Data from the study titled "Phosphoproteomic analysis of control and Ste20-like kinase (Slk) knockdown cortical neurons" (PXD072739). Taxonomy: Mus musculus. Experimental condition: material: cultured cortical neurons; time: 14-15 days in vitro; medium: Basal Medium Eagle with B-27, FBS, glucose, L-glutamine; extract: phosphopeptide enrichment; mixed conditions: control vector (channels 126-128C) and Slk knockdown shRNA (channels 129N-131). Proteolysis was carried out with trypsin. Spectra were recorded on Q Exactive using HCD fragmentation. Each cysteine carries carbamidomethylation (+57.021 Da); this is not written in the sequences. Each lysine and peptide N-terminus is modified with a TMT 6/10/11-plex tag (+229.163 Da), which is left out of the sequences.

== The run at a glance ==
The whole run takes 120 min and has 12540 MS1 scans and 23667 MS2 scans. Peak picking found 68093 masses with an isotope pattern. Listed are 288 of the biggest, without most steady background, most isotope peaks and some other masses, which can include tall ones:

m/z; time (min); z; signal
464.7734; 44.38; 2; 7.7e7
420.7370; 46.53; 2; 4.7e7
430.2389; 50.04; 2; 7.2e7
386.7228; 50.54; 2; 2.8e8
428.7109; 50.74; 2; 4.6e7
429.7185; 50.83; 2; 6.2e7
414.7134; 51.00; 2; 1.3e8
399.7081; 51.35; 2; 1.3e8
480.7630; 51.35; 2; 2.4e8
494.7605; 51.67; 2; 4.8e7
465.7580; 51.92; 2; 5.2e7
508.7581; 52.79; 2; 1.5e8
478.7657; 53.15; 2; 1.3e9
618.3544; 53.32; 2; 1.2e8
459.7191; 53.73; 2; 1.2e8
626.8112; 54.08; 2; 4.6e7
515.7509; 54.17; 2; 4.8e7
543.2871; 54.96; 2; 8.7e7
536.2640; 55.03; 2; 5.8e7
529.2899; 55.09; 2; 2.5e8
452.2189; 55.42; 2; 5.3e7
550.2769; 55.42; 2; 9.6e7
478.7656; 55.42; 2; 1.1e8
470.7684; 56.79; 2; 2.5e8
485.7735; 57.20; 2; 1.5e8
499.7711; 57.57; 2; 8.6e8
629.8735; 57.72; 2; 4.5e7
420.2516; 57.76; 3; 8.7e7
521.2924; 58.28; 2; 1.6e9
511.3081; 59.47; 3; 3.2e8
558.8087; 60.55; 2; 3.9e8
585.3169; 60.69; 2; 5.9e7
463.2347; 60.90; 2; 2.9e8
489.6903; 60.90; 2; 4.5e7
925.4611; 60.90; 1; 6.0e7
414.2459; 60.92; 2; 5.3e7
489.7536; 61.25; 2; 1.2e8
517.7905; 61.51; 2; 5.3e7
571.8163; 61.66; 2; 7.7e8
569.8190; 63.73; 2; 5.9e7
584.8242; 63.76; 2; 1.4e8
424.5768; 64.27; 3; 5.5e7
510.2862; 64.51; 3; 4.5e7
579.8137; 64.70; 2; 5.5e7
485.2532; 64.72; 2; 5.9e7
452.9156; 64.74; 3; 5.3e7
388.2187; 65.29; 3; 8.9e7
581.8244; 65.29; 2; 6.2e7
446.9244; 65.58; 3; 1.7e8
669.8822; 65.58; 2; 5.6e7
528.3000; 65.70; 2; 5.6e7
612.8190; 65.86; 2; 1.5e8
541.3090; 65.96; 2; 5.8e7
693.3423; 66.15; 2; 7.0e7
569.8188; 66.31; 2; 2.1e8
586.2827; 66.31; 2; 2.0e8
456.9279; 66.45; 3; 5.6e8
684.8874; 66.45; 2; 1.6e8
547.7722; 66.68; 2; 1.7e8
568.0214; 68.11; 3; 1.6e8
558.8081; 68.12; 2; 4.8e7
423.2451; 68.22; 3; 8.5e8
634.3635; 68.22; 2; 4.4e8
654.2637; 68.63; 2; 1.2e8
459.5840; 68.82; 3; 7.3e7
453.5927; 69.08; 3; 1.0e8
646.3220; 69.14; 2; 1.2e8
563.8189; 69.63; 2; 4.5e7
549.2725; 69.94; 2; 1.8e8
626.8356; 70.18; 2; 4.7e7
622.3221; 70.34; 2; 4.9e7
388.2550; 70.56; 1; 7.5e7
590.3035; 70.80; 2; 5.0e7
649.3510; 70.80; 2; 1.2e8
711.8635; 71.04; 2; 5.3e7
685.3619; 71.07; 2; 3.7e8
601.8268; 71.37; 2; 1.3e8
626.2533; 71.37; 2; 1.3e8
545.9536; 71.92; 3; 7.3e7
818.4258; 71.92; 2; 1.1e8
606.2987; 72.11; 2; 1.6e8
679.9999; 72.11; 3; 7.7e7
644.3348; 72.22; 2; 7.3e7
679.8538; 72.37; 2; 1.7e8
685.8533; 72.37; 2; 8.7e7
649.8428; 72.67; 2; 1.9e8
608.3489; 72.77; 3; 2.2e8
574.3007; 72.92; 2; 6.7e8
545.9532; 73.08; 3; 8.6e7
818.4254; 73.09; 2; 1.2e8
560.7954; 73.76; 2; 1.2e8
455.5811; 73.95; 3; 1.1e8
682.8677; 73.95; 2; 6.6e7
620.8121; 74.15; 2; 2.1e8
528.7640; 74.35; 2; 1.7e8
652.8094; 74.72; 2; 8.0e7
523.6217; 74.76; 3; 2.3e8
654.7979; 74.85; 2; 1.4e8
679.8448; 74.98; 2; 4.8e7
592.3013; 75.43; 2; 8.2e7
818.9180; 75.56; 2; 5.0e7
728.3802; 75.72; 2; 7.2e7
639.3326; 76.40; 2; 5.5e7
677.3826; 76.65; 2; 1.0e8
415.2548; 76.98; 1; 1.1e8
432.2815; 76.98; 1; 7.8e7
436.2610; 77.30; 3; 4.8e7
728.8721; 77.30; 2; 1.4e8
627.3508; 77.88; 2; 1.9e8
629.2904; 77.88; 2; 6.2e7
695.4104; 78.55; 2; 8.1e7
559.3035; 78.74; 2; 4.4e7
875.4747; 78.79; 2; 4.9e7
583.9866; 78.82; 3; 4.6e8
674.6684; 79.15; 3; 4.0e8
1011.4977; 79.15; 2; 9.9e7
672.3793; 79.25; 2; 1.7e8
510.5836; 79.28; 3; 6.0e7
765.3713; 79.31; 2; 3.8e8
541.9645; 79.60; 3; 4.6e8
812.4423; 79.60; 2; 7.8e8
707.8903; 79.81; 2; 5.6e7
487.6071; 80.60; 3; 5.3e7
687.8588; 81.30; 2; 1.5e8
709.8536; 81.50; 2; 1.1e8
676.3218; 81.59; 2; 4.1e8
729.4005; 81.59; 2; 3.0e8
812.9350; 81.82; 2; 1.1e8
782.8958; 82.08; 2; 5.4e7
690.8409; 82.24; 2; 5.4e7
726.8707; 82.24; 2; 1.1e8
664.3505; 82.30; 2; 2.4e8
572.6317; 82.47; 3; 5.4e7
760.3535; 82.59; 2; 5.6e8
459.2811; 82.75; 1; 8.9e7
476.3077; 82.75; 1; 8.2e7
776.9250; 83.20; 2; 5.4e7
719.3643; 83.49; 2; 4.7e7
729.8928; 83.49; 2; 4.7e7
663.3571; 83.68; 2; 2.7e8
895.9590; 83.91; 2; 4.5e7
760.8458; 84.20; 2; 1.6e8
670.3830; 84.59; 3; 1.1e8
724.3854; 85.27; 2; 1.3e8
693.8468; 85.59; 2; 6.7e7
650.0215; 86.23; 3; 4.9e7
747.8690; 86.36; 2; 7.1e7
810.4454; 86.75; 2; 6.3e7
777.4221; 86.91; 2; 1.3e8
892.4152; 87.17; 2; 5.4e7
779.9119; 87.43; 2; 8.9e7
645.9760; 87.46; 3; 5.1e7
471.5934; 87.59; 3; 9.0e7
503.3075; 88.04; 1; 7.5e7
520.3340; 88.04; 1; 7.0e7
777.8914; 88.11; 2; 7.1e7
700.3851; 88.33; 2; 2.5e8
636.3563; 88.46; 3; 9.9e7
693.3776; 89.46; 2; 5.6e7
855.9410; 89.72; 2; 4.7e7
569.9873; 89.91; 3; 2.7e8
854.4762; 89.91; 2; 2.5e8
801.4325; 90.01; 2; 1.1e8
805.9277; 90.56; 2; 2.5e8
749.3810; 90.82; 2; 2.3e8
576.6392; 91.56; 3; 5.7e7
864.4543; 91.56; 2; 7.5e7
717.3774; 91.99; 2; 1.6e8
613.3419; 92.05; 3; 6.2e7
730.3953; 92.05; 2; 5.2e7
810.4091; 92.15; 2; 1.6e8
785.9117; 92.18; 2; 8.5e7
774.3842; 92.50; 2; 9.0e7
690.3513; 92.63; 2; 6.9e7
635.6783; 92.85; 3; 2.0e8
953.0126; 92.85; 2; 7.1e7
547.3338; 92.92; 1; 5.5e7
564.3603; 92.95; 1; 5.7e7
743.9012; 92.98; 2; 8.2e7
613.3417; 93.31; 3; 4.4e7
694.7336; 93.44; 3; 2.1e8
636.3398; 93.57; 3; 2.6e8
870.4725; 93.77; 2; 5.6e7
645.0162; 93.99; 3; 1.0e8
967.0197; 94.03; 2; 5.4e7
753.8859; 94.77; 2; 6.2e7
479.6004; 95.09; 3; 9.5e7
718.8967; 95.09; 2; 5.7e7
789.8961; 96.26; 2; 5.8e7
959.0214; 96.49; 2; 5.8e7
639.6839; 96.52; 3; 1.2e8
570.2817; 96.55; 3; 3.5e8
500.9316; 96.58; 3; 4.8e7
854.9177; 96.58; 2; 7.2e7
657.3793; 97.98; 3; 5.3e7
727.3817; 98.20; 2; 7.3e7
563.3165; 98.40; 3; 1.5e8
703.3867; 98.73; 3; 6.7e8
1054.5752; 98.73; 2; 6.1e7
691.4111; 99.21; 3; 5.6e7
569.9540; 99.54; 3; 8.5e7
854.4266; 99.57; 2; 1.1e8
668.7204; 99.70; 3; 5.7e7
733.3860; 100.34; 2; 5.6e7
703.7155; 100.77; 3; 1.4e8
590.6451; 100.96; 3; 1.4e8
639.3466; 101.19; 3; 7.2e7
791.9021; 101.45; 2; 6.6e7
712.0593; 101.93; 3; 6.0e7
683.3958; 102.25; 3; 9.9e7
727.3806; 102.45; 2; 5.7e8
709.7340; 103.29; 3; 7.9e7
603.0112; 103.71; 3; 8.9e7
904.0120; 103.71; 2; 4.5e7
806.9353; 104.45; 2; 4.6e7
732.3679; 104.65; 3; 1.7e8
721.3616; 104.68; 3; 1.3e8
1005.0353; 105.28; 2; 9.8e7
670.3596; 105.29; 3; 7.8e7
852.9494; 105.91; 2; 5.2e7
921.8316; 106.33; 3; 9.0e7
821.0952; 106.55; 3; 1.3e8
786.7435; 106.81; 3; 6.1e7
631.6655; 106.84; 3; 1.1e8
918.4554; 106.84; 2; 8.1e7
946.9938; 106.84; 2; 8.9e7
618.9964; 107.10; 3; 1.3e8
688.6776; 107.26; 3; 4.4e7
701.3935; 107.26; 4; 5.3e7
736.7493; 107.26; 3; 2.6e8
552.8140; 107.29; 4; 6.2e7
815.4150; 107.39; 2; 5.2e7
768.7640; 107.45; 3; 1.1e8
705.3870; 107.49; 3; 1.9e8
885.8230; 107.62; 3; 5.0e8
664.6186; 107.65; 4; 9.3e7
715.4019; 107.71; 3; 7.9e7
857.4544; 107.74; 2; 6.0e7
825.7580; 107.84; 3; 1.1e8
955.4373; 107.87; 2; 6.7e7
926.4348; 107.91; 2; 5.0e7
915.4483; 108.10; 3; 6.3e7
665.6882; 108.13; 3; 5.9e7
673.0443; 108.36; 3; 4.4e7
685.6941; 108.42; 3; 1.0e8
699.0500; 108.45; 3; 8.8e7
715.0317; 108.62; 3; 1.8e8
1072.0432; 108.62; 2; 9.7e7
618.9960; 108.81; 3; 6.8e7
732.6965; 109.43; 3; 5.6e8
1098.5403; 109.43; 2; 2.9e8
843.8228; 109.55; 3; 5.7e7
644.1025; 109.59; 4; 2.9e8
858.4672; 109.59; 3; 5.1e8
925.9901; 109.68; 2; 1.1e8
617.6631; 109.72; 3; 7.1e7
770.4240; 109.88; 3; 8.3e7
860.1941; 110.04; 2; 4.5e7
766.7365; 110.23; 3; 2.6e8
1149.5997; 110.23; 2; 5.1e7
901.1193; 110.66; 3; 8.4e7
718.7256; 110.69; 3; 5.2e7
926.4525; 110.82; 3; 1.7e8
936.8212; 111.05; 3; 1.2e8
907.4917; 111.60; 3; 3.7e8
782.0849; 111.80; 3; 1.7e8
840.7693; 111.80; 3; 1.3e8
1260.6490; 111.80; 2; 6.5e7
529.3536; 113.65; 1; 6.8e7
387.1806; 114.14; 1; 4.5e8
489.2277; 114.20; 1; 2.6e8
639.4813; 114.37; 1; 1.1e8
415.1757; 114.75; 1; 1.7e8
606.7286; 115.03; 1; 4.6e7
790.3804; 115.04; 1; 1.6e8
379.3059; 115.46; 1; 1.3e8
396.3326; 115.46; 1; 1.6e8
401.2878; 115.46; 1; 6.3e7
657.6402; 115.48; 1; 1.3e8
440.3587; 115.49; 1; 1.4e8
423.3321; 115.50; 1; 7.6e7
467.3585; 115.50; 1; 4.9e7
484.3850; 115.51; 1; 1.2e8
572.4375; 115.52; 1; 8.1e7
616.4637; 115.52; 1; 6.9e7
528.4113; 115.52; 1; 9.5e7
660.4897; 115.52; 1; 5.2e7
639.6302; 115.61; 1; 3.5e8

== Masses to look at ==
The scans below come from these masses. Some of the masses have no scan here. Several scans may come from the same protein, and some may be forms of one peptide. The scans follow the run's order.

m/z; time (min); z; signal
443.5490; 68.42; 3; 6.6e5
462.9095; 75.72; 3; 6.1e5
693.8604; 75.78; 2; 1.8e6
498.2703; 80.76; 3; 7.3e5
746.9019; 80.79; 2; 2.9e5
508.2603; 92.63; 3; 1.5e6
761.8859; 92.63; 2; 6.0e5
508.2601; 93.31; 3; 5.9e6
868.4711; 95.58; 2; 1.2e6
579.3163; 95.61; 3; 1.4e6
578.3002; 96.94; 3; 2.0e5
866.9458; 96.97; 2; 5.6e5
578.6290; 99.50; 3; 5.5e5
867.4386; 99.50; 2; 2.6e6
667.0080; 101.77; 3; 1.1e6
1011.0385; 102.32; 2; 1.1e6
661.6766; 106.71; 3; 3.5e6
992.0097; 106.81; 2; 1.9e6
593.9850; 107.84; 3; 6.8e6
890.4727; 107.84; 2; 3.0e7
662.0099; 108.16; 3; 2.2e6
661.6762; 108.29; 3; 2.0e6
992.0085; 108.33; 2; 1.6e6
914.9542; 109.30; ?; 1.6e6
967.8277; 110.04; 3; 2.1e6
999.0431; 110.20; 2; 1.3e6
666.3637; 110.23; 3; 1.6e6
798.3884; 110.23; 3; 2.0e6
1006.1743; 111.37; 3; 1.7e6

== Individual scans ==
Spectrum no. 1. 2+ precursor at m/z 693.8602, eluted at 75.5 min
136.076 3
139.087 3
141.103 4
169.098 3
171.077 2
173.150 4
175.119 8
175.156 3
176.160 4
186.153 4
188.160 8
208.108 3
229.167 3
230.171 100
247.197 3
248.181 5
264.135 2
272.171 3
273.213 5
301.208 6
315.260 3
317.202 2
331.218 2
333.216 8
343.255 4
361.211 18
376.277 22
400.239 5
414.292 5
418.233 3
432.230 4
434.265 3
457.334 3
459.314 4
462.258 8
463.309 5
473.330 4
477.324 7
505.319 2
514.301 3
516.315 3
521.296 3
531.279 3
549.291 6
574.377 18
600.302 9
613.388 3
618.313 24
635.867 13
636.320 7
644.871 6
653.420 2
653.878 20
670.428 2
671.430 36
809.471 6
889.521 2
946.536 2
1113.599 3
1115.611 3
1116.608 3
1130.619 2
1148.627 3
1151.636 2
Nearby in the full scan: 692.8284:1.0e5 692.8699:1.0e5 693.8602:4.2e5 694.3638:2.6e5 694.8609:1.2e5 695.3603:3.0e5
Likeliest peptide: MTSS(ph)PPTK
Estimated probability: 0.98
Fragment assignments: 230.171: tag ion | 333.216: a1 | 361.211: b1 | 376.277: y1 | 434.265: a2 | 459.314: y2-18 | 462.258: b2 | 477.324: y2 | 521.296: a3 | 531.279: b3-18 | 549.291: b3 | 574.377: y3 | 618.313: b4-98 | 644.871: p-98^2+ | 653.420: y4-18 | 671.430: y4

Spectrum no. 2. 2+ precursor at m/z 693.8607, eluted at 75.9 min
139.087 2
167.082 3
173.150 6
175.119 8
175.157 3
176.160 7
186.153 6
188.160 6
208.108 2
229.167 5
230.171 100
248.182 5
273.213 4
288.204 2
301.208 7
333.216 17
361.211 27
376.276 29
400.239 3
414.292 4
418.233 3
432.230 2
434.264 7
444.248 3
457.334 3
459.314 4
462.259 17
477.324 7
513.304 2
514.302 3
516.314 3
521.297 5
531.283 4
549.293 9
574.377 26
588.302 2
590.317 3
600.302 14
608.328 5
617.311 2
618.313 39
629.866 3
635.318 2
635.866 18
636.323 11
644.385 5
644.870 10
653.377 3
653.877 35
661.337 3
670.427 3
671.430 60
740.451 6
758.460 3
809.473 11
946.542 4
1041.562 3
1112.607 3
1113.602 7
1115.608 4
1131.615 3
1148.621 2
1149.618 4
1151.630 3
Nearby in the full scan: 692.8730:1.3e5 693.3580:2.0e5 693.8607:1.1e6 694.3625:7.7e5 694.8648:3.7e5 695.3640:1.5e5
The same precursor as scan 1 and at about the same time. The peaks in common include scan 1's b1, b2, b3, y1, y2, y3 and y4.
Likeliest peptide: MTSS(ph)PPTK
Estimated probability: 0.95
Also possible: MTS(ph)SPPTK, probability 0.05
Localization is not certain.
Fragment assignments under the best match: 230.171: tag ion | 333.216: a1 | 361.211: b1 | 376.276: y1 | 434.264: a2 | 444.248: b2-18 | 459.314: y2-18 | 462.259: b2 | 477.324: y2 | 521.297: a3 | 531.283: b3-18 | 549.293: b3 | 574.377: y3 | 618.313: b4-98 | 644.870: p-98^2+ | 671.430: y4 | 740.451: y5-98

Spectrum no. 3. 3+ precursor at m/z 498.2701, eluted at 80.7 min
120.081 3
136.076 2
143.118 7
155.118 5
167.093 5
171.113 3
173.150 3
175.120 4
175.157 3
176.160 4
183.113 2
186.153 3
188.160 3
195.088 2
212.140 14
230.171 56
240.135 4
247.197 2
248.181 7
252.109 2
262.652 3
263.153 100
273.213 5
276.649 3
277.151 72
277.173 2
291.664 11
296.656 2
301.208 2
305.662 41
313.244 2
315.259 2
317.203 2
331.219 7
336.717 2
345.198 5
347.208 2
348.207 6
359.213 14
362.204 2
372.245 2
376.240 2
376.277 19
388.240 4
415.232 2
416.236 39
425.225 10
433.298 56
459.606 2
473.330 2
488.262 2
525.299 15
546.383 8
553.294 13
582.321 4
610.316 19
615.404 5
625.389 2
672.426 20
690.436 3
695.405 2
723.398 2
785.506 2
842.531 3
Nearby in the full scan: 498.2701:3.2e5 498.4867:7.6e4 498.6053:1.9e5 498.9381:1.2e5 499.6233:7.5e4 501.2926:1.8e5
Likeliest peptide: EGHGLGS(ph)LGK
Estimated probability: 0.99
Fragment assignments: 143.118: int. GL-28 | 167.093: int. GH-28 | 171.113: int. GL | 195.088: int. GH | 230.171: tag ion | 252.109: int. GHG | 277.151: b3^2+ | 296.656: b4-18^2+ | 305.662: b4^2+ | 331.219: a1 | 336.717: y5-98^2+ | 359.213: b1 | 362.204: b5^2+ | 376.277: y1 | 388.240: a2 | 416.236: b2 | 425.225: b7-98^2+ | 433.298: y2 | 525.299: a3 | 546.383: y3 | 553.294: b3 | 582.321: a4 | 610.316: b4 | 615.404: y4-98 | 672.426: y5-98 | 695.405: a5 | 723.398: b5 | 785.506: y6-98 | 842.531: y7-98

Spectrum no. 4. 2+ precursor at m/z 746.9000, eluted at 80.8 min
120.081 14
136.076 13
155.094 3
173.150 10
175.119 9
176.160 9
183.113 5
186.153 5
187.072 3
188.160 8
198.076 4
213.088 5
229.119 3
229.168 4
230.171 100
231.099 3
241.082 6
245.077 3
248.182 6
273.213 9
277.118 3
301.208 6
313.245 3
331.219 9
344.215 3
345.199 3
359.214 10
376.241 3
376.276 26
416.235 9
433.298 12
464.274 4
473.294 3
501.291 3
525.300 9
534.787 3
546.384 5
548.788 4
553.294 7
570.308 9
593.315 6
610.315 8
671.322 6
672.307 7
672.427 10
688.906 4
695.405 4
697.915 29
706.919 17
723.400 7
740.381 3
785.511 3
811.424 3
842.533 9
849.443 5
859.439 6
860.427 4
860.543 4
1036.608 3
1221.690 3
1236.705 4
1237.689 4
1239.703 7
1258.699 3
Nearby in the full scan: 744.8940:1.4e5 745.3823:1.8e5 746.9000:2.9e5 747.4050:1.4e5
The same neutral mass as scan 3, in a different charge state and at about the same time. Shared peaks include scan 3's b1, b2, b3, b4, b5, y1, y2 and y3.
Likeliest peptide: EGHGLGS(ph)LGK
Estimated probability: 0.99
Fragment assignments: 230.171: tag ion | 331.219: a1 | 359.214: b1 | 376.276: y1 | 416.235: b2 | 433.298: y2 | 525.300: a3 | 546.384: y3 | 553.294: b3 | 610.315: b4 | 672.427: y5-98 | 695.405: a5 | 697.915: p-98^2+ | 723.400: b5 | 785.511: y6-98 | 842.533: y7-98 | 849.443: b7-98 | 1036.608: y9-98

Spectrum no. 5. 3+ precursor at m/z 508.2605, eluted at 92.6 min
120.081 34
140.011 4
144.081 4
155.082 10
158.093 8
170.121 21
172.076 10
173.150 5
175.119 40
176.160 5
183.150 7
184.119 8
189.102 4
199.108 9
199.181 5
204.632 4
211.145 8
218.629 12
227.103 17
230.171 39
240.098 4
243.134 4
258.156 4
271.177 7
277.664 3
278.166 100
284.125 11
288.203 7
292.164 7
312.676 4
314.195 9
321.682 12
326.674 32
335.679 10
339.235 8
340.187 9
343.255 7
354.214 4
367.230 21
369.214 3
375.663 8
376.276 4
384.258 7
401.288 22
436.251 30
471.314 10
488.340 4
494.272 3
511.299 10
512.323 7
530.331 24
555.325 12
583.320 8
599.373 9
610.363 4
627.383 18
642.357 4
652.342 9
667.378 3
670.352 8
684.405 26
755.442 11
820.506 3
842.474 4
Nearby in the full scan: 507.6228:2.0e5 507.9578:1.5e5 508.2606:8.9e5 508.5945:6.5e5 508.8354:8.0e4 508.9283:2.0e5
Likeliest peptide: HS(ph)FSAGPELLR
Estimated probability: 0.99
Fragment assignments: 120.081: imm(F) | 155.082: int. GP | 158.093: y1-17 | 175.119: y1 | 184.119: b1^2+ | 199.108: int. PE-28 | 218.629: b2-98^2+ | 227.103: int. PE | 230.171: tag ion | 243.134: int. EL | 271.177: y2-17 | 284.125: int. GPE | 288.203: y2 | 292.164: b3-98^2+ | 314.195: y5^2+ | 335.679: b4-98^2+ | 339.235: a1 | 340.187: int. PEL | 367.230: b1 | 375.663: b4-18^2+ | 384.258: y3-17 | 401.288: y3 | 436.251: b2-98 | 512.323: y4-18 | 530.331: y4 | 583.320: b3-98 | 610.363: y5-17 | 627.383: y5 | 667.378: y6-17 | 670.352: b4-98 | 684.405: y6 | 755.442: y7 | 842.474: y8

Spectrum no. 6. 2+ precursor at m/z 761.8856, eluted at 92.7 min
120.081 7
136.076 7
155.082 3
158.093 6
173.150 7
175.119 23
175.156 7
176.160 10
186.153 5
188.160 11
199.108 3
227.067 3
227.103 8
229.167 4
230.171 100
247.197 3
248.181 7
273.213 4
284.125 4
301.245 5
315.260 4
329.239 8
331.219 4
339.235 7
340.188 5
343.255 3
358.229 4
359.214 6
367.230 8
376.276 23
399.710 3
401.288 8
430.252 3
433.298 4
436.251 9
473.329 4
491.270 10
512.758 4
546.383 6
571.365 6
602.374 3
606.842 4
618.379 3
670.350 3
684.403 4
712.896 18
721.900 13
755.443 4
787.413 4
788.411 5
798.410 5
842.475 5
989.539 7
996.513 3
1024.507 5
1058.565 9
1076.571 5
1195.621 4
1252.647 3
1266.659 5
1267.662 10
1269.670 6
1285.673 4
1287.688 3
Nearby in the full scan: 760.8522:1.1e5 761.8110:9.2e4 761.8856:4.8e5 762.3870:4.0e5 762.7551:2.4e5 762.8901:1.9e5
Same neutral mass as scan 5, in a different charge state and at about the same time. The peaks in common include scan 5's b1, y1, y3, y6, y7 and y8.
Likeliest peptide: HS(ph)FSAGPELLR
Estimated probability: 0.99
Fragment assignments: 120.081: imm(F) | 158.093: y1-17 | 175.119: y1 | 230.171: tag ion | 284.125: int. GPE | 339.235: a1 | 340.188: int. PEL | 367.230: b1 | 399.710: b6-98^2+ | 401.288: y3 | 436.251: b2-98 | 512.758: b8-98^2+ | 670.350: b4-98 | 684.403: y6 | 712.896: p-98^2+ | 755.443: y7 | 798.410: b6-98 | 842.475: y8 | 989.539: y9 | 1024.507: b8-98 | 1058.565: y10-98

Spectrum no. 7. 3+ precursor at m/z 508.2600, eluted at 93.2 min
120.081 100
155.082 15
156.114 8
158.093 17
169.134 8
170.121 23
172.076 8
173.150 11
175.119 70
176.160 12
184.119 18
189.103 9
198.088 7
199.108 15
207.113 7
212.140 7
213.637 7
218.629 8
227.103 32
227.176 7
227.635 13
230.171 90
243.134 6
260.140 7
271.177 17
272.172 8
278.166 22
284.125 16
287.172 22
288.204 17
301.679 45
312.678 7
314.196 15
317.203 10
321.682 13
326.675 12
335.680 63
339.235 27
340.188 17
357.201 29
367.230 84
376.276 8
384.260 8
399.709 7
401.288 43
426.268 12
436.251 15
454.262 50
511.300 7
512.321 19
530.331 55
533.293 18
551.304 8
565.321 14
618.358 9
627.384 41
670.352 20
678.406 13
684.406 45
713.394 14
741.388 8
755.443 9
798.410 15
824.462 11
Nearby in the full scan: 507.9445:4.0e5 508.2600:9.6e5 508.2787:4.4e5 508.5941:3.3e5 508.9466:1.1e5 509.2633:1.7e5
The same precursor as scan 5. A modification may sit on another residue here, which would move the fragments between the two sites. The peaks in common include scan 5's y1, y2, y3, y4, y5, y5^2+, y6 and y7.
Likeliest peptide: HSFS(ph)AGPELLR
Estimated probability: 0.98
Fragment assignments: 120.081: imm(F) | 155.082: int. GP | 158.093: y1-17 | 175.119: y1 | 184.119: b1^2+ | 199.108: int. PE-28 | 218.629: b2-18^2+ | 227.103: int. PE | 227.176: int. LL | 227.635: b2^2+ | 230.171: tag ion | 243.134: int. EL | 271.177: y2-17 | 284.125: int. GPE | 288.204: y2 | 314.196: y5^2+ | 335.680: b4-98^2+ | 339.235: a1 | 340.188: int. PEL | 367.230: b1 | 384.260: y3-17 | 399.709: b6-98^2+ | 401.288: y3 | 426.268: a2 | 436.251: b2-18 | 454.262: b2 | 512.321: y4-18 | 530.331: y4 | 627.384: y5 | 670.352: b4-98 | 684.406: y6 | 741.388: b5-98 | 755.443: y7 | 798.410: b6-98 | 824.462: y8-98

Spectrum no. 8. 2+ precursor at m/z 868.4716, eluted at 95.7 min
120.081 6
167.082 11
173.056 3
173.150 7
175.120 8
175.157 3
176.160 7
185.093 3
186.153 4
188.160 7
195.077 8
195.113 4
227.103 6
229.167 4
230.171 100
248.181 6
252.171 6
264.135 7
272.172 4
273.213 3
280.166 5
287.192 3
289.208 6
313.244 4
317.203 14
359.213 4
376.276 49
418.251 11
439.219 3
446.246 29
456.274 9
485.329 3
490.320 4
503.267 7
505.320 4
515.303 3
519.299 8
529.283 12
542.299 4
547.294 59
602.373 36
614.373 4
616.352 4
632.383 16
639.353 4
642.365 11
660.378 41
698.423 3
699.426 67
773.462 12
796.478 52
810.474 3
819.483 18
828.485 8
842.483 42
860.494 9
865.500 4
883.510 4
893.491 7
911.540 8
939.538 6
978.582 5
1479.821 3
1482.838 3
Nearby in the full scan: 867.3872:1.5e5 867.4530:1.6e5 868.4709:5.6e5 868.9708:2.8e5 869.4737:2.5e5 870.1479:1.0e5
Likeliest peptide: SETILS(ph)PPPEK
Estimated probability: 0.99
Fragment assignments: 195.113: int. PP | 227.103: int. PE | 230.171: tag ion | 289.208: a1 | 317.203: b1 | 376.276: y1 | 418.251: a2 | 446.246: b2 | 505.320: y2 | 519.299: a3 | 529.283: b3-18 | 547.294: b3 | 602.373: y3 | 632.383: a4 | 642.365: b4-18 | 660.378: b4 | 699.426: y4 | 773.462: b5 | 796.478: y5 | 819.483: p-98^2+ | 842.483: b6-98 | 865.500: y6-98 | 939.538: b7-98 | 978.582: y7-98

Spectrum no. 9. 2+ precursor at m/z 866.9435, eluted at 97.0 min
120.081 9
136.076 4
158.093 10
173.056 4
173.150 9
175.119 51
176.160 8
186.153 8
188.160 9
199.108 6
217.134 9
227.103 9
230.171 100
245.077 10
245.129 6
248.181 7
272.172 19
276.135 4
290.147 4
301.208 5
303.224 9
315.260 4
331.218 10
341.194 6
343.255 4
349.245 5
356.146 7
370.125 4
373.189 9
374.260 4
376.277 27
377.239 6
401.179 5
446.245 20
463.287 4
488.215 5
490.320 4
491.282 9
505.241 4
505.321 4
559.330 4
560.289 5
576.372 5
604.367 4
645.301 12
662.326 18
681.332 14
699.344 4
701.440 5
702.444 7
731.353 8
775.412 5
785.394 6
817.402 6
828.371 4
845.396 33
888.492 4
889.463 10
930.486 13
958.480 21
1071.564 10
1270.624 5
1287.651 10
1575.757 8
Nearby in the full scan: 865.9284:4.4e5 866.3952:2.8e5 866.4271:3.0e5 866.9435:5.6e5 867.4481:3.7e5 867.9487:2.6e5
Likeliest peptide: TDNGNNLLPFQDR
Estimated probability: 0.99
Fragment assignments: 120.081: imm(F) | 158.093: y1-17 | 175.119: y1 | 230.171: tag ion | 290.147: y2 | 303.224: a1 | 331.218: b1 | 373.189: int. PFQ | 401.179: y3-17 | 446.245: b2 | 488.215: int. PFQD | 560.289: b3 | 645.301: y5-17 | 662.326: y5 | 731.353: b5 | 775.412: y6 | 817.402: a6 | 828.371: b6-17 | 845.396: b6 | 888.492: y7 | 930.486: a7 | 958.480: b7 | 1071.564: b8 | 1270.624: y11-17 | 1287.651: y11

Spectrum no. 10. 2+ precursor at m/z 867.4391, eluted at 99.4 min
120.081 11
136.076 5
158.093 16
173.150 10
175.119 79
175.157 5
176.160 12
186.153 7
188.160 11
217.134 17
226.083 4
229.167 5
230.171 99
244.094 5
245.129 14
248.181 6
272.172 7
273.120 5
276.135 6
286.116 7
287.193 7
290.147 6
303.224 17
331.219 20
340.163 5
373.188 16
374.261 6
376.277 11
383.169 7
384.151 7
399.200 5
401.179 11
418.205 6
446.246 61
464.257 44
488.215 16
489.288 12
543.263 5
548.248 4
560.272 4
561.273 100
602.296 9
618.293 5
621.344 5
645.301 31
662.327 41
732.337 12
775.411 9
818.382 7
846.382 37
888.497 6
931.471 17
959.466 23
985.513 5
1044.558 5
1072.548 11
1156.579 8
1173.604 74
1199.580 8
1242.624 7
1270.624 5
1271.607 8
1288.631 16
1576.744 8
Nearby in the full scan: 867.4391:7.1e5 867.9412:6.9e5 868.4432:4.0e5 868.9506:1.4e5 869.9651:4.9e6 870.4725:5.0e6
Relative to scan 9, the neutral mass is about 0.99 Da heavier. Recurring here: that scan's b1, b2, y1, y2, y5, y6 and y7. Shifted by that mass: that scan's b3 to 561.273, b5 to 732.337, b6 to 846.382, b7 to 959.466, b8 to 1072.548.
Likeliest peptide: TDN(deam)GNNLLPFQDR
Estimated probability: 0.99
Fragment assignments: 120.081: imm(F) | 158.093: y1-17 | 175.119: y1 | 217.134: int. PF-28 | 230.171: tag ion | 244.094: int. QD | 245.129: int. PF | 273.120: y2-17 | 276.135: int. FQ | 286.116: int. GNN | 290.147: y2 | 303.224: a1 | 331.219: b1 | 373.188: int. PFQ | 399.200: int. GNNL | 401.179: y3-17 | 418.205: y3 | 446.246: b2 | 488.215: int. PFQD | 543.263: b3-18 | 548.248: y4-17 | 561.273: b3 | 618.293: b4 | 645.301: y5-17 | 662.327: y5 | 732.337: b5 | 775.411: y6 | 818.382: a6 | 846.382: b6 | 888.497: y7 | 931.471: a7 | 959.466: b7 | 985.513: y8-17 | 1044.558: a8 | 1072.548: b8 | 1156.579: y10-17 | 1173.604: y10 | 1270.624: y11-18 | 1271.607: y11-17 | 1288.631: y11

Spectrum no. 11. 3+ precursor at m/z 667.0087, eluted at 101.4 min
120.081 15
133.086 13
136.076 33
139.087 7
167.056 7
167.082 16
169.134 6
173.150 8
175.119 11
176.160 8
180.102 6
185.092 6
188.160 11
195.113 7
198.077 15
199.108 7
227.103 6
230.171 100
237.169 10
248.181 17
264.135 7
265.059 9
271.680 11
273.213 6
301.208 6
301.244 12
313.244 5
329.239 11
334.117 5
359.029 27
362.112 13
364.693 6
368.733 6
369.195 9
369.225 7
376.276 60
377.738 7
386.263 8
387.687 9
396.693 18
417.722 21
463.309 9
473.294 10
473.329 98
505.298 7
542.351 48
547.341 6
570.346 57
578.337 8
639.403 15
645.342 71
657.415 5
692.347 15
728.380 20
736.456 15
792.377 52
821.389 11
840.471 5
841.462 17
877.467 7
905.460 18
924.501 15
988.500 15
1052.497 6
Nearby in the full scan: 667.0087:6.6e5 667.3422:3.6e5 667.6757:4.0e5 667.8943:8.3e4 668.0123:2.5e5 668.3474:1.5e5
Likeliest peptide: VGSGDM(ox)LM(ox)LPPS(ph)PK
Estimated probability: 0.99
Fragment assignments: 195.113: int. PP | 230.171: tag ion | 237.169: y2^2+ | 265.059: int. PS(ph) | 271.680: y3-98^2+ | 301.244: a1 | 329.239: b1 | 362.112: int. PPS(ph) | 368.733: y5-98^2+ | 369.195: y4^2+ | 376.276: y1 | 386.263: b2 | 417.722: y5^2+ | 473.294: b3 | 473.329: y2 | 542.351: y3-98 | 639.403: y4-98 | 645.342: b5 | 728.380: b6-64 | 736.456: y5-98 | 792.377: b6 | 841.462: b7-64 | 877.467: a7 | 905.460: b7 | 988.500: b8-64 | 1052.497: b8

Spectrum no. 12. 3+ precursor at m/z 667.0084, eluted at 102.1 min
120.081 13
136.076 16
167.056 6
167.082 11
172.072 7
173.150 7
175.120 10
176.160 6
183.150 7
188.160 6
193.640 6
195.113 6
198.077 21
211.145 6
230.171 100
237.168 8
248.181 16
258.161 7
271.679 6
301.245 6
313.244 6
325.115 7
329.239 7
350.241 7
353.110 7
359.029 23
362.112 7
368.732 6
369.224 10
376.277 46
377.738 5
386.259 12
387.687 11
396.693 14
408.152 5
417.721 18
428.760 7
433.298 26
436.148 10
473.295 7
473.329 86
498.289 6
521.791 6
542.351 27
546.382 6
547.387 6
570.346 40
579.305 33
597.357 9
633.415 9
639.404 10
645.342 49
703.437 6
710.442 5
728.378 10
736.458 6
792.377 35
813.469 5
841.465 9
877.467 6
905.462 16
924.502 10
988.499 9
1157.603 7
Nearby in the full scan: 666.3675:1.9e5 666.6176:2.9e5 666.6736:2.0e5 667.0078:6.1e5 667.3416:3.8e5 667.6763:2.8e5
The same precursor as scan 11. Shared peaks include scan 11's b3, b5, b6, b7, y1, y2, y2^2+ and y5^2+.
Likeliest peptide: VGSGDM(ox)LM(ox)LPPS(ph)PK
Estimated probability: 0.99
Fragment assignments: 230.171: tag ion | 237.168: y2^2+ | 271.679: y3-98^2+ | 301.245: a1 | 329.239: b1 | 362.112: int. PPS(ph) | 368.732: y5-98^2+ | 376.277: y1 | 386.259: b2 | 417.721: y5^2+ | 473.295: b3 | 473.329: y2 | 542.351: y3-98 | 639.404: y4-98 | 645.342: b5 | 728.378: b6-64 | 736.458: y5-98 | 792.377: b6 | 841.465: b7-64 | 877.467: a7 | 905.462: b7 | 988.499: b8-64

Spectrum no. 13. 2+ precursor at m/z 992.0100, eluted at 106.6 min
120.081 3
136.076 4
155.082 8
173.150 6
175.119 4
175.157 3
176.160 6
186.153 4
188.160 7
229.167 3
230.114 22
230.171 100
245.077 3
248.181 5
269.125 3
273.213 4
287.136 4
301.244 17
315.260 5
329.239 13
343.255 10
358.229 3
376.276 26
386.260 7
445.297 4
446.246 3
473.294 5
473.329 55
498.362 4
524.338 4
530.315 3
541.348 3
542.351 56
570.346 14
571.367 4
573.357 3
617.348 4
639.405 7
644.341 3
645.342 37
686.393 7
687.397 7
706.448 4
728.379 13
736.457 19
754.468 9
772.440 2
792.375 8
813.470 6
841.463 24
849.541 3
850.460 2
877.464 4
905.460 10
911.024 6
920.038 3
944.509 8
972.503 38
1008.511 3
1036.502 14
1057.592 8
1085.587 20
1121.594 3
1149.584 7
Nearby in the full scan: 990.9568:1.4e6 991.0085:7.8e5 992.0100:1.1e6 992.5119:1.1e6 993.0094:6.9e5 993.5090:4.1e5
Compared with scan 12, the neutral mass is about 16.00 Da lighter. Shared peaks include scan 12's b1, b2, b3, b5, b6, b7, y1 and y2.
Likeliest peptide: VGSGDM(ox)LMLPPS(ph)PK
Estimated probability: 0.99
Fragment assignments: 230.171: tag ion | 301.244: a1 | 329.239: b1 | 376.276: y1 | 386.260: b2 | 445.297: a3 | 473.294: b3 | 473.329: y2 | 530.315: b4 | 542.351: y3-98 | 617.348: a5 | 639.405: y4-98 | 645.342: b5 | 728.379: b6-64 | 736.457: y5-98 | 792.375: b6 | 841.463: b7-64 | 849.541: y6-98 | 877.464: a7 | 905.460: b7 | 972.503: b8-64 | 1008.511: a8 | 1036.502: b8 | 1085.587: b9-64 | 1121.594: a9 | 1149.584: b9

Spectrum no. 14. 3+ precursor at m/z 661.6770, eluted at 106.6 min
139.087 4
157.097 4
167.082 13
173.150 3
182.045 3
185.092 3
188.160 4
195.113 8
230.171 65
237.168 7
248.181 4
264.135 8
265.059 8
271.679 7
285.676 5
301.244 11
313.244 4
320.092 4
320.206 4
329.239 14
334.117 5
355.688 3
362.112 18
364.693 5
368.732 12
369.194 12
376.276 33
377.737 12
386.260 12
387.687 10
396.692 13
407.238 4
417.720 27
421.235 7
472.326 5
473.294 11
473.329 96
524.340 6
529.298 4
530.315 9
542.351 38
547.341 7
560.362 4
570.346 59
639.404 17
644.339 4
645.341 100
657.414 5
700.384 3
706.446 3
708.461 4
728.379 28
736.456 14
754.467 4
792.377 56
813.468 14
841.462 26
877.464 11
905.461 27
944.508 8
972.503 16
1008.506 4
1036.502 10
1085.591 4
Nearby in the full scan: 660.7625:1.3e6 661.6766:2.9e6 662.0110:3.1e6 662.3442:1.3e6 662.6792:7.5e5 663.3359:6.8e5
The same neutral mass as scan 13, at another charge and at about the same time. The peaks in common include scan 13's b3, b4, b5, b6, b7, b8, y1 and y2.
Likeliest peptide: VGSGDM(ox)LMLPPS(ph)PK
Estimated probability: 0.99
Fragment assignments: 195.113: int. PP | 230.171: tag ion | 237.168: y2^2+ | 265.059: int. PS(ph) | 271.679: y3-98^2+ | 301.244: a1 | 320.092: int. GDM(ox) | 320.206: y4-98^2+ | 329.239: b1 | 362.112: int. PPS(ph) | 368.732: y5-98^2+ | 369.194: y4^2+ | 376.276: y1 | 386.260: b2 | 417.720: y5^2+ | 473.294: b3 | 473.329: y2 | 530.315: b4 | 542.351: y3-98 | 547.341: y8-98^2+ | 639.404: y4-98 | 645.341: b5 | 728.379: b6-64 | 736.456: y5-98 | 792.377: b6 | 841.462: b7-64 | 877.464: a7 | 905.461: b7 | 972.503: b8-64 | 1008.506: a8 | 1036.502: b8 | 1085.591: b9-64

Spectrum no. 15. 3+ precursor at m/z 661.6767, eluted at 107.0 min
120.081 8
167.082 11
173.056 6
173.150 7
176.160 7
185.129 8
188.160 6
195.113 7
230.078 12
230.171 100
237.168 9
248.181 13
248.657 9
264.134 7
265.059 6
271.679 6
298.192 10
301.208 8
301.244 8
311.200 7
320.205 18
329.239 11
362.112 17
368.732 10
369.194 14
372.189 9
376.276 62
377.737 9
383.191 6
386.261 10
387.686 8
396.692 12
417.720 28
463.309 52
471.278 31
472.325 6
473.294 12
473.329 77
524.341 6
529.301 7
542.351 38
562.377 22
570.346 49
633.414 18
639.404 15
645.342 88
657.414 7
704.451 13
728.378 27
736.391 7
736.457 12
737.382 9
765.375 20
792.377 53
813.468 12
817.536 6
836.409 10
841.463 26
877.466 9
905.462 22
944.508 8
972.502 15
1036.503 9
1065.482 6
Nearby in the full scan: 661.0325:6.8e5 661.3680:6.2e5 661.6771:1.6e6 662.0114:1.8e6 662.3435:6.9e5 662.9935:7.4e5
The same precursor as scan 14 and at about the same time. The peaks in common include that scan's b6, b7, b8, y1, y2, y2^2+, y4^2+ and y5^2+.
Likeliest peptide: VGSGDM(ox)LMLPPS(ph)PK
Estimated probability: 0.99
Fragment assignments: 173.056: int. GD | 195.113: int. PP | 230.171: tag ion | 237.168: y2^2+ | 265.059: int. PS(ph) | 271.679: y3-98^2+ | 301.244: a1 | 320.205: y4-98^2+ | 329.239: b1 | 362.112: int. PPS(ph) | 368.732: y5-98^2+ | 369.194: y4^2+ | 376.276: y1 | 386.261: b2 | 417.720: y5^2+ | 473.294: b3 | 473.329: y2 | 542.351: y3-98 | 639.404: y4-98 | 645.342: b5 | 728.378: b6-64 | 736.457: y5-98 | 737.382: y4 | 792.377: b6 | 841.463: b7-64 | 877.466: a7 | 905.462: b7 | 972.502: b8-64 | 1036.503: b8

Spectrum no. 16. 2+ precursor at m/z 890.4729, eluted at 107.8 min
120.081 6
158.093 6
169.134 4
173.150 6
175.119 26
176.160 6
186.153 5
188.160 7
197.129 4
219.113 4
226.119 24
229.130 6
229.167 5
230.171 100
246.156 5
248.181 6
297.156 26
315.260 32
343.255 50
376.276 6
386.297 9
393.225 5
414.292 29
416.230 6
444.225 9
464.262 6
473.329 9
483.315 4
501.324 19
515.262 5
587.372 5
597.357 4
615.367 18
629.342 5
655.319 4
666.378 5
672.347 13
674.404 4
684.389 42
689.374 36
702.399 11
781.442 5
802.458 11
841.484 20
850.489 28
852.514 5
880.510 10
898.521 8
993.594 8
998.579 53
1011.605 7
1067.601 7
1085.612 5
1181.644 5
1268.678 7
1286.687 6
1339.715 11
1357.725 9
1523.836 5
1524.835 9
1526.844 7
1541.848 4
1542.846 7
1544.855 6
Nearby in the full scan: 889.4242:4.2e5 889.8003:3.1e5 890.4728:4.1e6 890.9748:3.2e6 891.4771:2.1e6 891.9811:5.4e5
Likeliest peptide: LASNS(ph)PVLPQAFAR
Estimated probability: 0.99
Fragment assignments: 120.081: imm(F) | 158.093: y1-17 | 169.134: int. PV-28 | 175.119: y1 | 197.129: int. PV | 219.113: int. AF | 226.119: int. PQ | 229.130: y2-17 | 230.171: tag ion | 246.156: y2 | 297.156: int. PQA | 315.260: a1 | 343.255: b1 | 386.297: a2 | 393.225: y3 | 414.292: b2 | 444.225: int. PQAF | 464.262: y4 | 473.329: a3 | 483.315: b3-18 | 501.324: b3 | 515.262: int. PQAFA | 587.372: a4 | 597.357: b4-18 | 615.367: b4 | 672.347: y6-17 | 684.389: b5-98 | 689.374: y6 | 781.442: b6-98 | 802.458: y7 | 841.484: p-98^2+ | 880.510: b7-98 | 993.594: b8-98 | 998.579: y9 | 1067.601: y10-98 | 1181.644: y11-98 | 1268.678: y12-98 | 1339.715: y13-98

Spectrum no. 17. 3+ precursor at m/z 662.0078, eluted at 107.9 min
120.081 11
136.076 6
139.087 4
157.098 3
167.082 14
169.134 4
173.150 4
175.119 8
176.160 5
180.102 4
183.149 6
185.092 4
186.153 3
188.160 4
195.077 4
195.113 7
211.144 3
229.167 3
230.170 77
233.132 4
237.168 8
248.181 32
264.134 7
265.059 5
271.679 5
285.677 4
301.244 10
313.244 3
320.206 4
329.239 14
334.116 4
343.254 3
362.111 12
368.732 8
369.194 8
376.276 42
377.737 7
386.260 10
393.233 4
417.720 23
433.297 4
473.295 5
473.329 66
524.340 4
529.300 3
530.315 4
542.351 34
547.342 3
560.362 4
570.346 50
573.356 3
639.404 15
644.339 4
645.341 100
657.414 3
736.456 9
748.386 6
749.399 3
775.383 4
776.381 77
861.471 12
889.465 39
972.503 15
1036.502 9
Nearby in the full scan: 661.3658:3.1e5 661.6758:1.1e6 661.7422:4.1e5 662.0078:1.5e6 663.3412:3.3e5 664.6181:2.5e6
Likeliest peptide: VGSGDMLM(ox)LPPS(ph)PK at M+1
Estimated probability: 0.99
Fragment assignments: 183.149: int. LP-28 | 195.113: int. PP | 211.144: int. LP | 230.170: tag ion | 237.168: y2^2+ | 265.059: int. PS(ph) | 271.679: y3-98^2+ | 301.244: a1 | 320.206: y4-98^2+ | 329.239: b1 | 362.111: int. PPS(ph) | 368.732: y5-98^2+ | 369.194: y4^2+ | 376.276: y1 | 386.260: b2 | 417.720: y5^2+ | 473.295: b3 | 473.329: y2 | 530.315: b4 | 542.351: y3-98 | 639.404: y4-98 | 645.341: b5 | 736.456: y5-98 | 748.386: a6 | 776.381: b6 | 861.471: a7 | 889.465: b7 | 972.503: b8-64 | 1036.502: b8

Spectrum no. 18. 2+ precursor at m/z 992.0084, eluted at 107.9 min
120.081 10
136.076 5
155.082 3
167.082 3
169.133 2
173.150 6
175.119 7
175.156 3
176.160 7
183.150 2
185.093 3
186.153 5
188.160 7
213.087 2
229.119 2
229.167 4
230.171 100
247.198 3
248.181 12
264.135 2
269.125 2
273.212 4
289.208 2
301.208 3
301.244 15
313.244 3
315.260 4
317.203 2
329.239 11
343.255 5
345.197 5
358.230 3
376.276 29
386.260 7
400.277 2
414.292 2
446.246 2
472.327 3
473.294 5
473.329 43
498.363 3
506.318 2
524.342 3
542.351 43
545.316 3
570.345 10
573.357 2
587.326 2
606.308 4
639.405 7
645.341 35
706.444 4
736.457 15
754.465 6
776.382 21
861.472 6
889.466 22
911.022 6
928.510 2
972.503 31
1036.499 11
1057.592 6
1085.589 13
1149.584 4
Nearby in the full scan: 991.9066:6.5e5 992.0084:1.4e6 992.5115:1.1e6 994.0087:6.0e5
Same precursor as scan 13. A modification may sit on another residue here, which would move the fragments between the two sites. The peaks in common include scan 13's b1, b2, b3, b5, b8, b9, y1 and y2.
Likeliest peptide: VGSGDMLM(ox)LPPS(ph)PK
Estimated probability: 0.99
Fragment assignments: 230.171: tag ion | 301.244: a1 | 329.239: b1 | 376.276: y1 | 386.260: b2 | 473.294: b3 | 473.329: y2 | 542.351: y3-98 | 639.405: y4-98 | 645.341: b5 | 736.457: y5-98 | 776.382: b6 | 861.472: a7 | 889.466: b7 | 972.503: b8-64 | 1036.499: b8 | 1085.589: b9-64 | 1149.584: b9

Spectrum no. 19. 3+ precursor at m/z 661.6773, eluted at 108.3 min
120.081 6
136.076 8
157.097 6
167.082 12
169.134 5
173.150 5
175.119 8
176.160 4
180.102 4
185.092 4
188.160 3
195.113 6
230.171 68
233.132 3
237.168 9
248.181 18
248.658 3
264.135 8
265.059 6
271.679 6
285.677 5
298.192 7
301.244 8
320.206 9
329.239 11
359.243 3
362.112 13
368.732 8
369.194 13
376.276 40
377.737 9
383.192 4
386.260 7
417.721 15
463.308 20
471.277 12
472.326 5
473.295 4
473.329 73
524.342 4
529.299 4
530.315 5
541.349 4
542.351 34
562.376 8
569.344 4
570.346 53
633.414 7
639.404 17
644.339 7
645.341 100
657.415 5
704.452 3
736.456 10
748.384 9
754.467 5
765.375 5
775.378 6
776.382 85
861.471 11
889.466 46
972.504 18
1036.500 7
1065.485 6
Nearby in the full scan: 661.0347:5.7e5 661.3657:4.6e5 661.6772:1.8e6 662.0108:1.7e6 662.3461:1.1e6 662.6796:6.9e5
The same precursor as scan 14, but 2 min later. A modification may sit on another residue here, which would move the fragments between the two sites. The peaks in common include scan 14's b4, b5, b8, y1, y2, y2^2+, y4^2+ and y5^2+.
Likeliest peptide: VGSGDMLM(ox)LPPS(ph)PK
Estimated probability: 0.99
Fragment assignments: 195.113: int. PP | 230.171: tag ion | 237.168: y2^2+ | 265.059: int. PS(ph) | 271.679: y3-98^2+ | 301.244: a1 | 320.206: y4-98^2+ | 329.239: b1 | 362.112: int. PPS(ph) | 368.732: y5-98^2+ | 369.194: y4^2+ | 376.276: y1 | 386.260: b2 | 417.721: y5^2+ | 473.295: b3 | 473.329: y2 | 530.315: b4 | 542.351: y3-98 | 639.404: y4-98 | 645.341: b5 | 736.456: y5-98 | 748.384: a6 | 776.382: b6 | 861.471: a7 | 889.466: b7 | 972.504: b8-64 | 1036.500: b8

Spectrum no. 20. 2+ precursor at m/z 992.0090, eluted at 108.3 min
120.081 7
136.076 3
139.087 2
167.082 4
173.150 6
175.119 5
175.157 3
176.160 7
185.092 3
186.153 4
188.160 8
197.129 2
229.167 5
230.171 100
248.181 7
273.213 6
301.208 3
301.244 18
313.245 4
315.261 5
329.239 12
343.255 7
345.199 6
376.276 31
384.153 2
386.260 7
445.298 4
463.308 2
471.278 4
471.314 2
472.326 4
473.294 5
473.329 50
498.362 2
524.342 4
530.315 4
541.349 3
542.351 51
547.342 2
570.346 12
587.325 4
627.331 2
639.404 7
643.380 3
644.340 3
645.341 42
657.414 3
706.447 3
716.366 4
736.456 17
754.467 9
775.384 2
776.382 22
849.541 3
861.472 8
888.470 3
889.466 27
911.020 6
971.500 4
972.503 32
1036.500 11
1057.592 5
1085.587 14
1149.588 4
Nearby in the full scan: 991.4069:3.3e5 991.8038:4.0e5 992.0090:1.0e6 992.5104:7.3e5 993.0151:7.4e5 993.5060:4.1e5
Same precursor as scan 18 and at about the same time. Shared peaks include that scan's b3, b5, b6, b7, b8, b9, y1 and y2.
Likeliest peptide: VGSGDMLM(ox)LPPS(ph)PK
Estimated probability: 0.99
Fragment assignments: 230.171: tag ion | 301.244: a1 | 329.239: b1 | 376.276: y1 | 386.260: b2 | 445.298: a3 | 473.294: b3 | 473.329: y2 | 530.315: b4 | 542.351: y3-98 | 627.331: b5-18 | 639.404: y4-98 | 645.341: b5 | 736.456: y5-98 | 776.382: b6 | 849.541: y6-98 | 861.472: a7 | 889.466: b7 | 972.503: b8-64 | 1036.500: b8 | 1085.587: b9-64 | 1149.588: b9

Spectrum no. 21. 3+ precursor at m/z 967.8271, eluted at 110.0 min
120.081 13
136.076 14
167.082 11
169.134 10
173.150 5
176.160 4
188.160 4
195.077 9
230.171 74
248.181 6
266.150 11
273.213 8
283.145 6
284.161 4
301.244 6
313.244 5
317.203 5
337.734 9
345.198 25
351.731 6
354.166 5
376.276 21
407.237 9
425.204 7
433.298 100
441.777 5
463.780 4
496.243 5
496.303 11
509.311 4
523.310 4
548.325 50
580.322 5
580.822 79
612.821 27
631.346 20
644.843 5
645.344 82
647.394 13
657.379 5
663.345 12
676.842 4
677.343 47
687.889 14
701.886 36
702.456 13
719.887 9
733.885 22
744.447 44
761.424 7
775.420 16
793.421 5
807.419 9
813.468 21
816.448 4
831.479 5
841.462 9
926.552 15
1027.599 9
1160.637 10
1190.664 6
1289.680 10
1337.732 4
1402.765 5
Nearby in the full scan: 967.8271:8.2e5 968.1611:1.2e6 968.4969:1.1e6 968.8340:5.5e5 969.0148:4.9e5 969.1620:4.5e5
Likeliest peptide: DKPM(ox)YDEIFYTLS(ph)PVDGK
Estimated probability: 0.99
Fragment assignments: 120.081: imm(F) | 136.076: imm(Y) | 230.171: tag ion | 266.150: y3-17^2+ | 317.203: a1 | 345.198: b1 | 351.731: b2^2+ | 376.276: y1 | 407.237: y6-98^2+ | 433.298: y2 | 463.780: y7-98^2+ | 548.325: y3 | 612.821: b6^2+ | 647.394: y4 | 677.343: b7^2+ | 702.456: b2 | 733.885: b8^2+ | 744.447: y5 | 807.419: b9^2+ | 813.468: y6-98 | 926.552: y7-98 | 1027.599: y8-98 | 1160.637: b6-64 | 1190.664: y9-98 | 1289.680: b7-64 | 1337.732: y10-98 | 1402.765: b8-64

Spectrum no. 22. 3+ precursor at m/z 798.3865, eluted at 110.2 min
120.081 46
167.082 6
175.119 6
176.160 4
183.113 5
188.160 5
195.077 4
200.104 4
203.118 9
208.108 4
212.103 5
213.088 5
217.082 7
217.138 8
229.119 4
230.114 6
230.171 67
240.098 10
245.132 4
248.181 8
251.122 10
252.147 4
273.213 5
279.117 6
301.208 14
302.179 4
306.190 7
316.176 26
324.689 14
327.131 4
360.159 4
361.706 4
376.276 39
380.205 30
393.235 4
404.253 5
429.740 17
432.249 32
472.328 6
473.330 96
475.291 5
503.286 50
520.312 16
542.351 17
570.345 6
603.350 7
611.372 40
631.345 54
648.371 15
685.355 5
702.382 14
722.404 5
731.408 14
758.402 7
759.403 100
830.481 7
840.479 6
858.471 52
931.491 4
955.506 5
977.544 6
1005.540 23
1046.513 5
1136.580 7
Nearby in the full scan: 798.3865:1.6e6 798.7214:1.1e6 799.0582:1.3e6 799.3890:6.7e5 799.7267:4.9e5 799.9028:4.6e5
Likeliest peptide: AMAQQVFMLDTQCS(ph)PK
Estimated probability: 0.99
Fragment assignments: 120.081: imm(F) | 200.104: int. AQ | 212.103: int. TQ-18 | 217.082: int. DT | 217.138: int. ML-28 | 229.119: int. LD | 230.114: int. TQ | 230.171: tag ion | 245.132: int. ML | 251.122: int. FM-28 | 273.213: a1 | 279.117: int. FM | 301.208: b1 | 360.159: int. MLD | 376.276: y1 | 404.253: a2 | 432.249: b2 | 473.330: y2 | 475.291: a3 | 503.286: b3 | 542.351: y3-98 | 603.350: a4 | 631.345: b4 | 702.382: y4-98 | 731.408: a5 | 759.403: b5 | 830.481: a6 | 858.471: b6 | 931.491: y6-98 | 977.544: a7 | 1005.540: b7 | 1046.513: y7-98 | 1136.580: b8

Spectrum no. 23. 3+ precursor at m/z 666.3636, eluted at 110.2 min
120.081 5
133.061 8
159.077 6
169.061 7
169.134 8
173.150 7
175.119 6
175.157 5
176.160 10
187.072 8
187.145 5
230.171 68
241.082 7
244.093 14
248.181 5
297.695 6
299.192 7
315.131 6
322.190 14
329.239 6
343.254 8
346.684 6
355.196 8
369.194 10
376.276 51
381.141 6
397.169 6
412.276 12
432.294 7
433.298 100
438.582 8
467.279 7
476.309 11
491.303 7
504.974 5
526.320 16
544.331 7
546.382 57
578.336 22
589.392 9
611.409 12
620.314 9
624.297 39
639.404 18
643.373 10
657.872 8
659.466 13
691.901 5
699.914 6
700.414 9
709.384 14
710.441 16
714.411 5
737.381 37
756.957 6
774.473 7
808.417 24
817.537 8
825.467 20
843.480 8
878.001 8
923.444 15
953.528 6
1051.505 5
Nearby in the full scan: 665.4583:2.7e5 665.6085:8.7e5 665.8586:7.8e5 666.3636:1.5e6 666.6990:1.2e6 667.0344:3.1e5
Likeliest peptide: S(ph)LNIADQEGTLLGK
Estimated probability: 0.99
Fragment assignments: 159.077: int. GT | 187.072: int. AD | 230.171: tag ion | 244.093: int. DQ | 315.131: int. ADQ | 376.276: y1 | 397.169: b1 | 412.276: b2-98 | 433.298: y2 | 526.320: b3-98 | 546.382: y3 | 624.297: b3 | 639.404: b4-98 | 659.466: y4 | 709.384: a4 | 710.441: b5-98 | 737.381: b4 | 808.417: b5 | 817.537: y6 | 825.467: b6-98 | 923.444: b6 | 953.528: b7-98 | 1051.505: b7

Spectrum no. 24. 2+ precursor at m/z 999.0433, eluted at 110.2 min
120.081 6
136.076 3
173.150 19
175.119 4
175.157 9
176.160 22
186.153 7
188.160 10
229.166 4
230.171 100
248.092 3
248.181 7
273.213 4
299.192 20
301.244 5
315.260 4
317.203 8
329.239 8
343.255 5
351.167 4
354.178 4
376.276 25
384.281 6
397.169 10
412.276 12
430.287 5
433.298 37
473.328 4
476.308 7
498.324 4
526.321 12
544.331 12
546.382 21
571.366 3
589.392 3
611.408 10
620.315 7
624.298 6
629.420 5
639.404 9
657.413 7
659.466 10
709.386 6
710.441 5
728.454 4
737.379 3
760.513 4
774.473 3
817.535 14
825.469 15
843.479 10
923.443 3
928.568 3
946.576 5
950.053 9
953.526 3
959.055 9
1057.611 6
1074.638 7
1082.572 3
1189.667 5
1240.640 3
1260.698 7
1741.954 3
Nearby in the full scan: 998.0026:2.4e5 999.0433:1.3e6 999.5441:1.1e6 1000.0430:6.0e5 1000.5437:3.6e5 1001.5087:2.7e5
The same neutral mass as scan 23, in a different charge state and at about the same time. Recurring here: that scan's b3, b4, b6, y1, y2, y3, y4 and y6.
Likeliest peptide: S(ph)LNIADQEGTLLGK
Estimated probability: 0.99
Fragment assignments: 230.171: tag ion | 376.276: y1 | 397.169: b1 | 412.276: b2-98 | 433.298: y2 | 526.321: b3-98 | 546.382: y3 | 624.298: b3 | 639.404: b4-98 | 659.466: y4 | 709.386: a4 | 710.441: b5-98 | 737.379: b4 | 760.513: y5 | 817.535: y6 | 825.469: b6-98 | 923.443: b6 | 928.568: y7-18 | 946.576: y7 | 950.053: p-98^2+ | 953.526: b7-98 | 1057.611: y8-17 | 1074.638: y8 | 1082.572: b8-98 | 1189.667: y9 | 1240.640: b10-98 | 1260.698: y10

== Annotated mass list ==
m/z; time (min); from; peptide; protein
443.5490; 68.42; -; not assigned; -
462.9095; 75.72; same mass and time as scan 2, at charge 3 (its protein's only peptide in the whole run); MTSS(ph)PPTK (site uncertain); Grsf1 (rests on one peptide)
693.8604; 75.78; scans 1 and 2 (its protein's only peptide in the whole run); MTSS(ph)PPTK; Grsf1 (rests on one peptide)
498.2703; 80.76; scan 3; EGHGLGS(ph)LGK; Sugp2
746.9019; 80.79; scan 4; EGHGLGS(ph)LGK; Sugp2
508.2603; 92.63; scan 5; HS(ph)FSAGPELLR; Arfgef3
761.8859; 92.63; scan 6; HS(ph)FSAGPELLR; Arfgef3
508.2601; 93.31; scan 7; HSFS(ph)AGPELLR; Arfgef3
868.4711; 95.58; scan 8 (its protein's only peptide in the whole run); SETILS(ph)PPPEK; Macroh2a2 (rests on one peptide)
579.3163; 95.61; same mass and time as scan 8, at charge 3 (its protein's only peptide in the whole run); SETILS(ph)PPPEK; Macroh2a2 (rests on one peptide)
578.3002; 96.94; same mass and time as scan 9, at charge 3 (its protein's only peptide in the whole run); TDNGNNLLPFQDR; Cpeb3 (rests on one peptide)
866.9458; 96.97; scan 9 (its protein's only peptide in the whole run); TDNGNNLLPFQDR; Cpeb3 (rests on one peptide)
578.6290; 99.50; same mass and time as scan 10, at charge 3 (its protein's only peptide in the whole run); TDN(deam)GNNLLPFQDR; Cpeb3 (rests on one peptide)
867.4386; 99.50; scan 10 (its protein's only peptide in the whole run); TDN(deam)GNNLLPFQDR; Cpeb3 (rests on one peptide)
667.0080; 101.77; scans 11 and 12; VGSGDM(ox)LM(ox)LPPS(ph)PK; Arfgef3
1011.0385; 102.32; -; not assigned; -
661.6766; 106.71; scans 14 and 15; VGSGDM(ox)LMLPPS(ph)PK; Arfgef3
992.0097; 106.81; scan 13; VGSGDM(ox)LMLPPS(ph)PK; Arfgef3
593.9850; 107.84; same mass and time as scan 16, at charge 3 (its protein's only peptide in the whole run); LASNS(ph)PVLPQAFAR; Psmd9 (rests on one peptide)
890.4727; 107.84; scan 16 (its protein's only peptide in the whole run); LASNS(ph)PVLPQAFAR; Psmd9 (rests on one peptide)
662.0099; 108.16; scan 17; VGSGDMLM(ox)LPPS(ph)PK at M+1; Arfgef3
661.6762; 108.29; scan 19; VGSGDMLM(ox)LPPS(ph)PK; Arfgef3
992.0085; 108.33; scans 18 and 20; VGSGDMLM(ox)LPPS(ph)PK; Arfgef3
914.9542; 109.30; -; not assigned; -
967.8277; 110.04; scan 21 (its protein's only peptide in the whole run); DKPM(ox)YDEIFYTLS(ph)PVDGK; Ehd3 (rests on one peptide)
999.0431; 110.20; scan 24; S(ph)LNIADQEGTLLGK; Sugp2
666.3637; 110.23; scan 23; S(ph)LNIADQEGTLLGK; Sugp2
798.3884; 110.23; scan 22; AMAQQVFMLDTQCS(ph)PK; Arfgef3
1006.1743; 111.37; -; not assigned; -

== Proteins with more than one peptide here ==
- Scans 3, 4, 23 and 24: 2 peptides of SURP and G-patch domain-containing protein 2 (Sugp2, Q8CH09). These scans cover residues 206-219 and 1011-1020 of its 1067 residues.
- Scans 5, 6, 7, 11, 12, 13, 14, 15, 17, 18, 19, 20 and 22: 3 peptides of Brefeldin A-inhibited guanine nucleotide-exchange protein 3 (Arfgef3, Q3UGY8). These scans cover residues 1658-1673, 1973-1986 and 2071-2081 of its 2170 residues.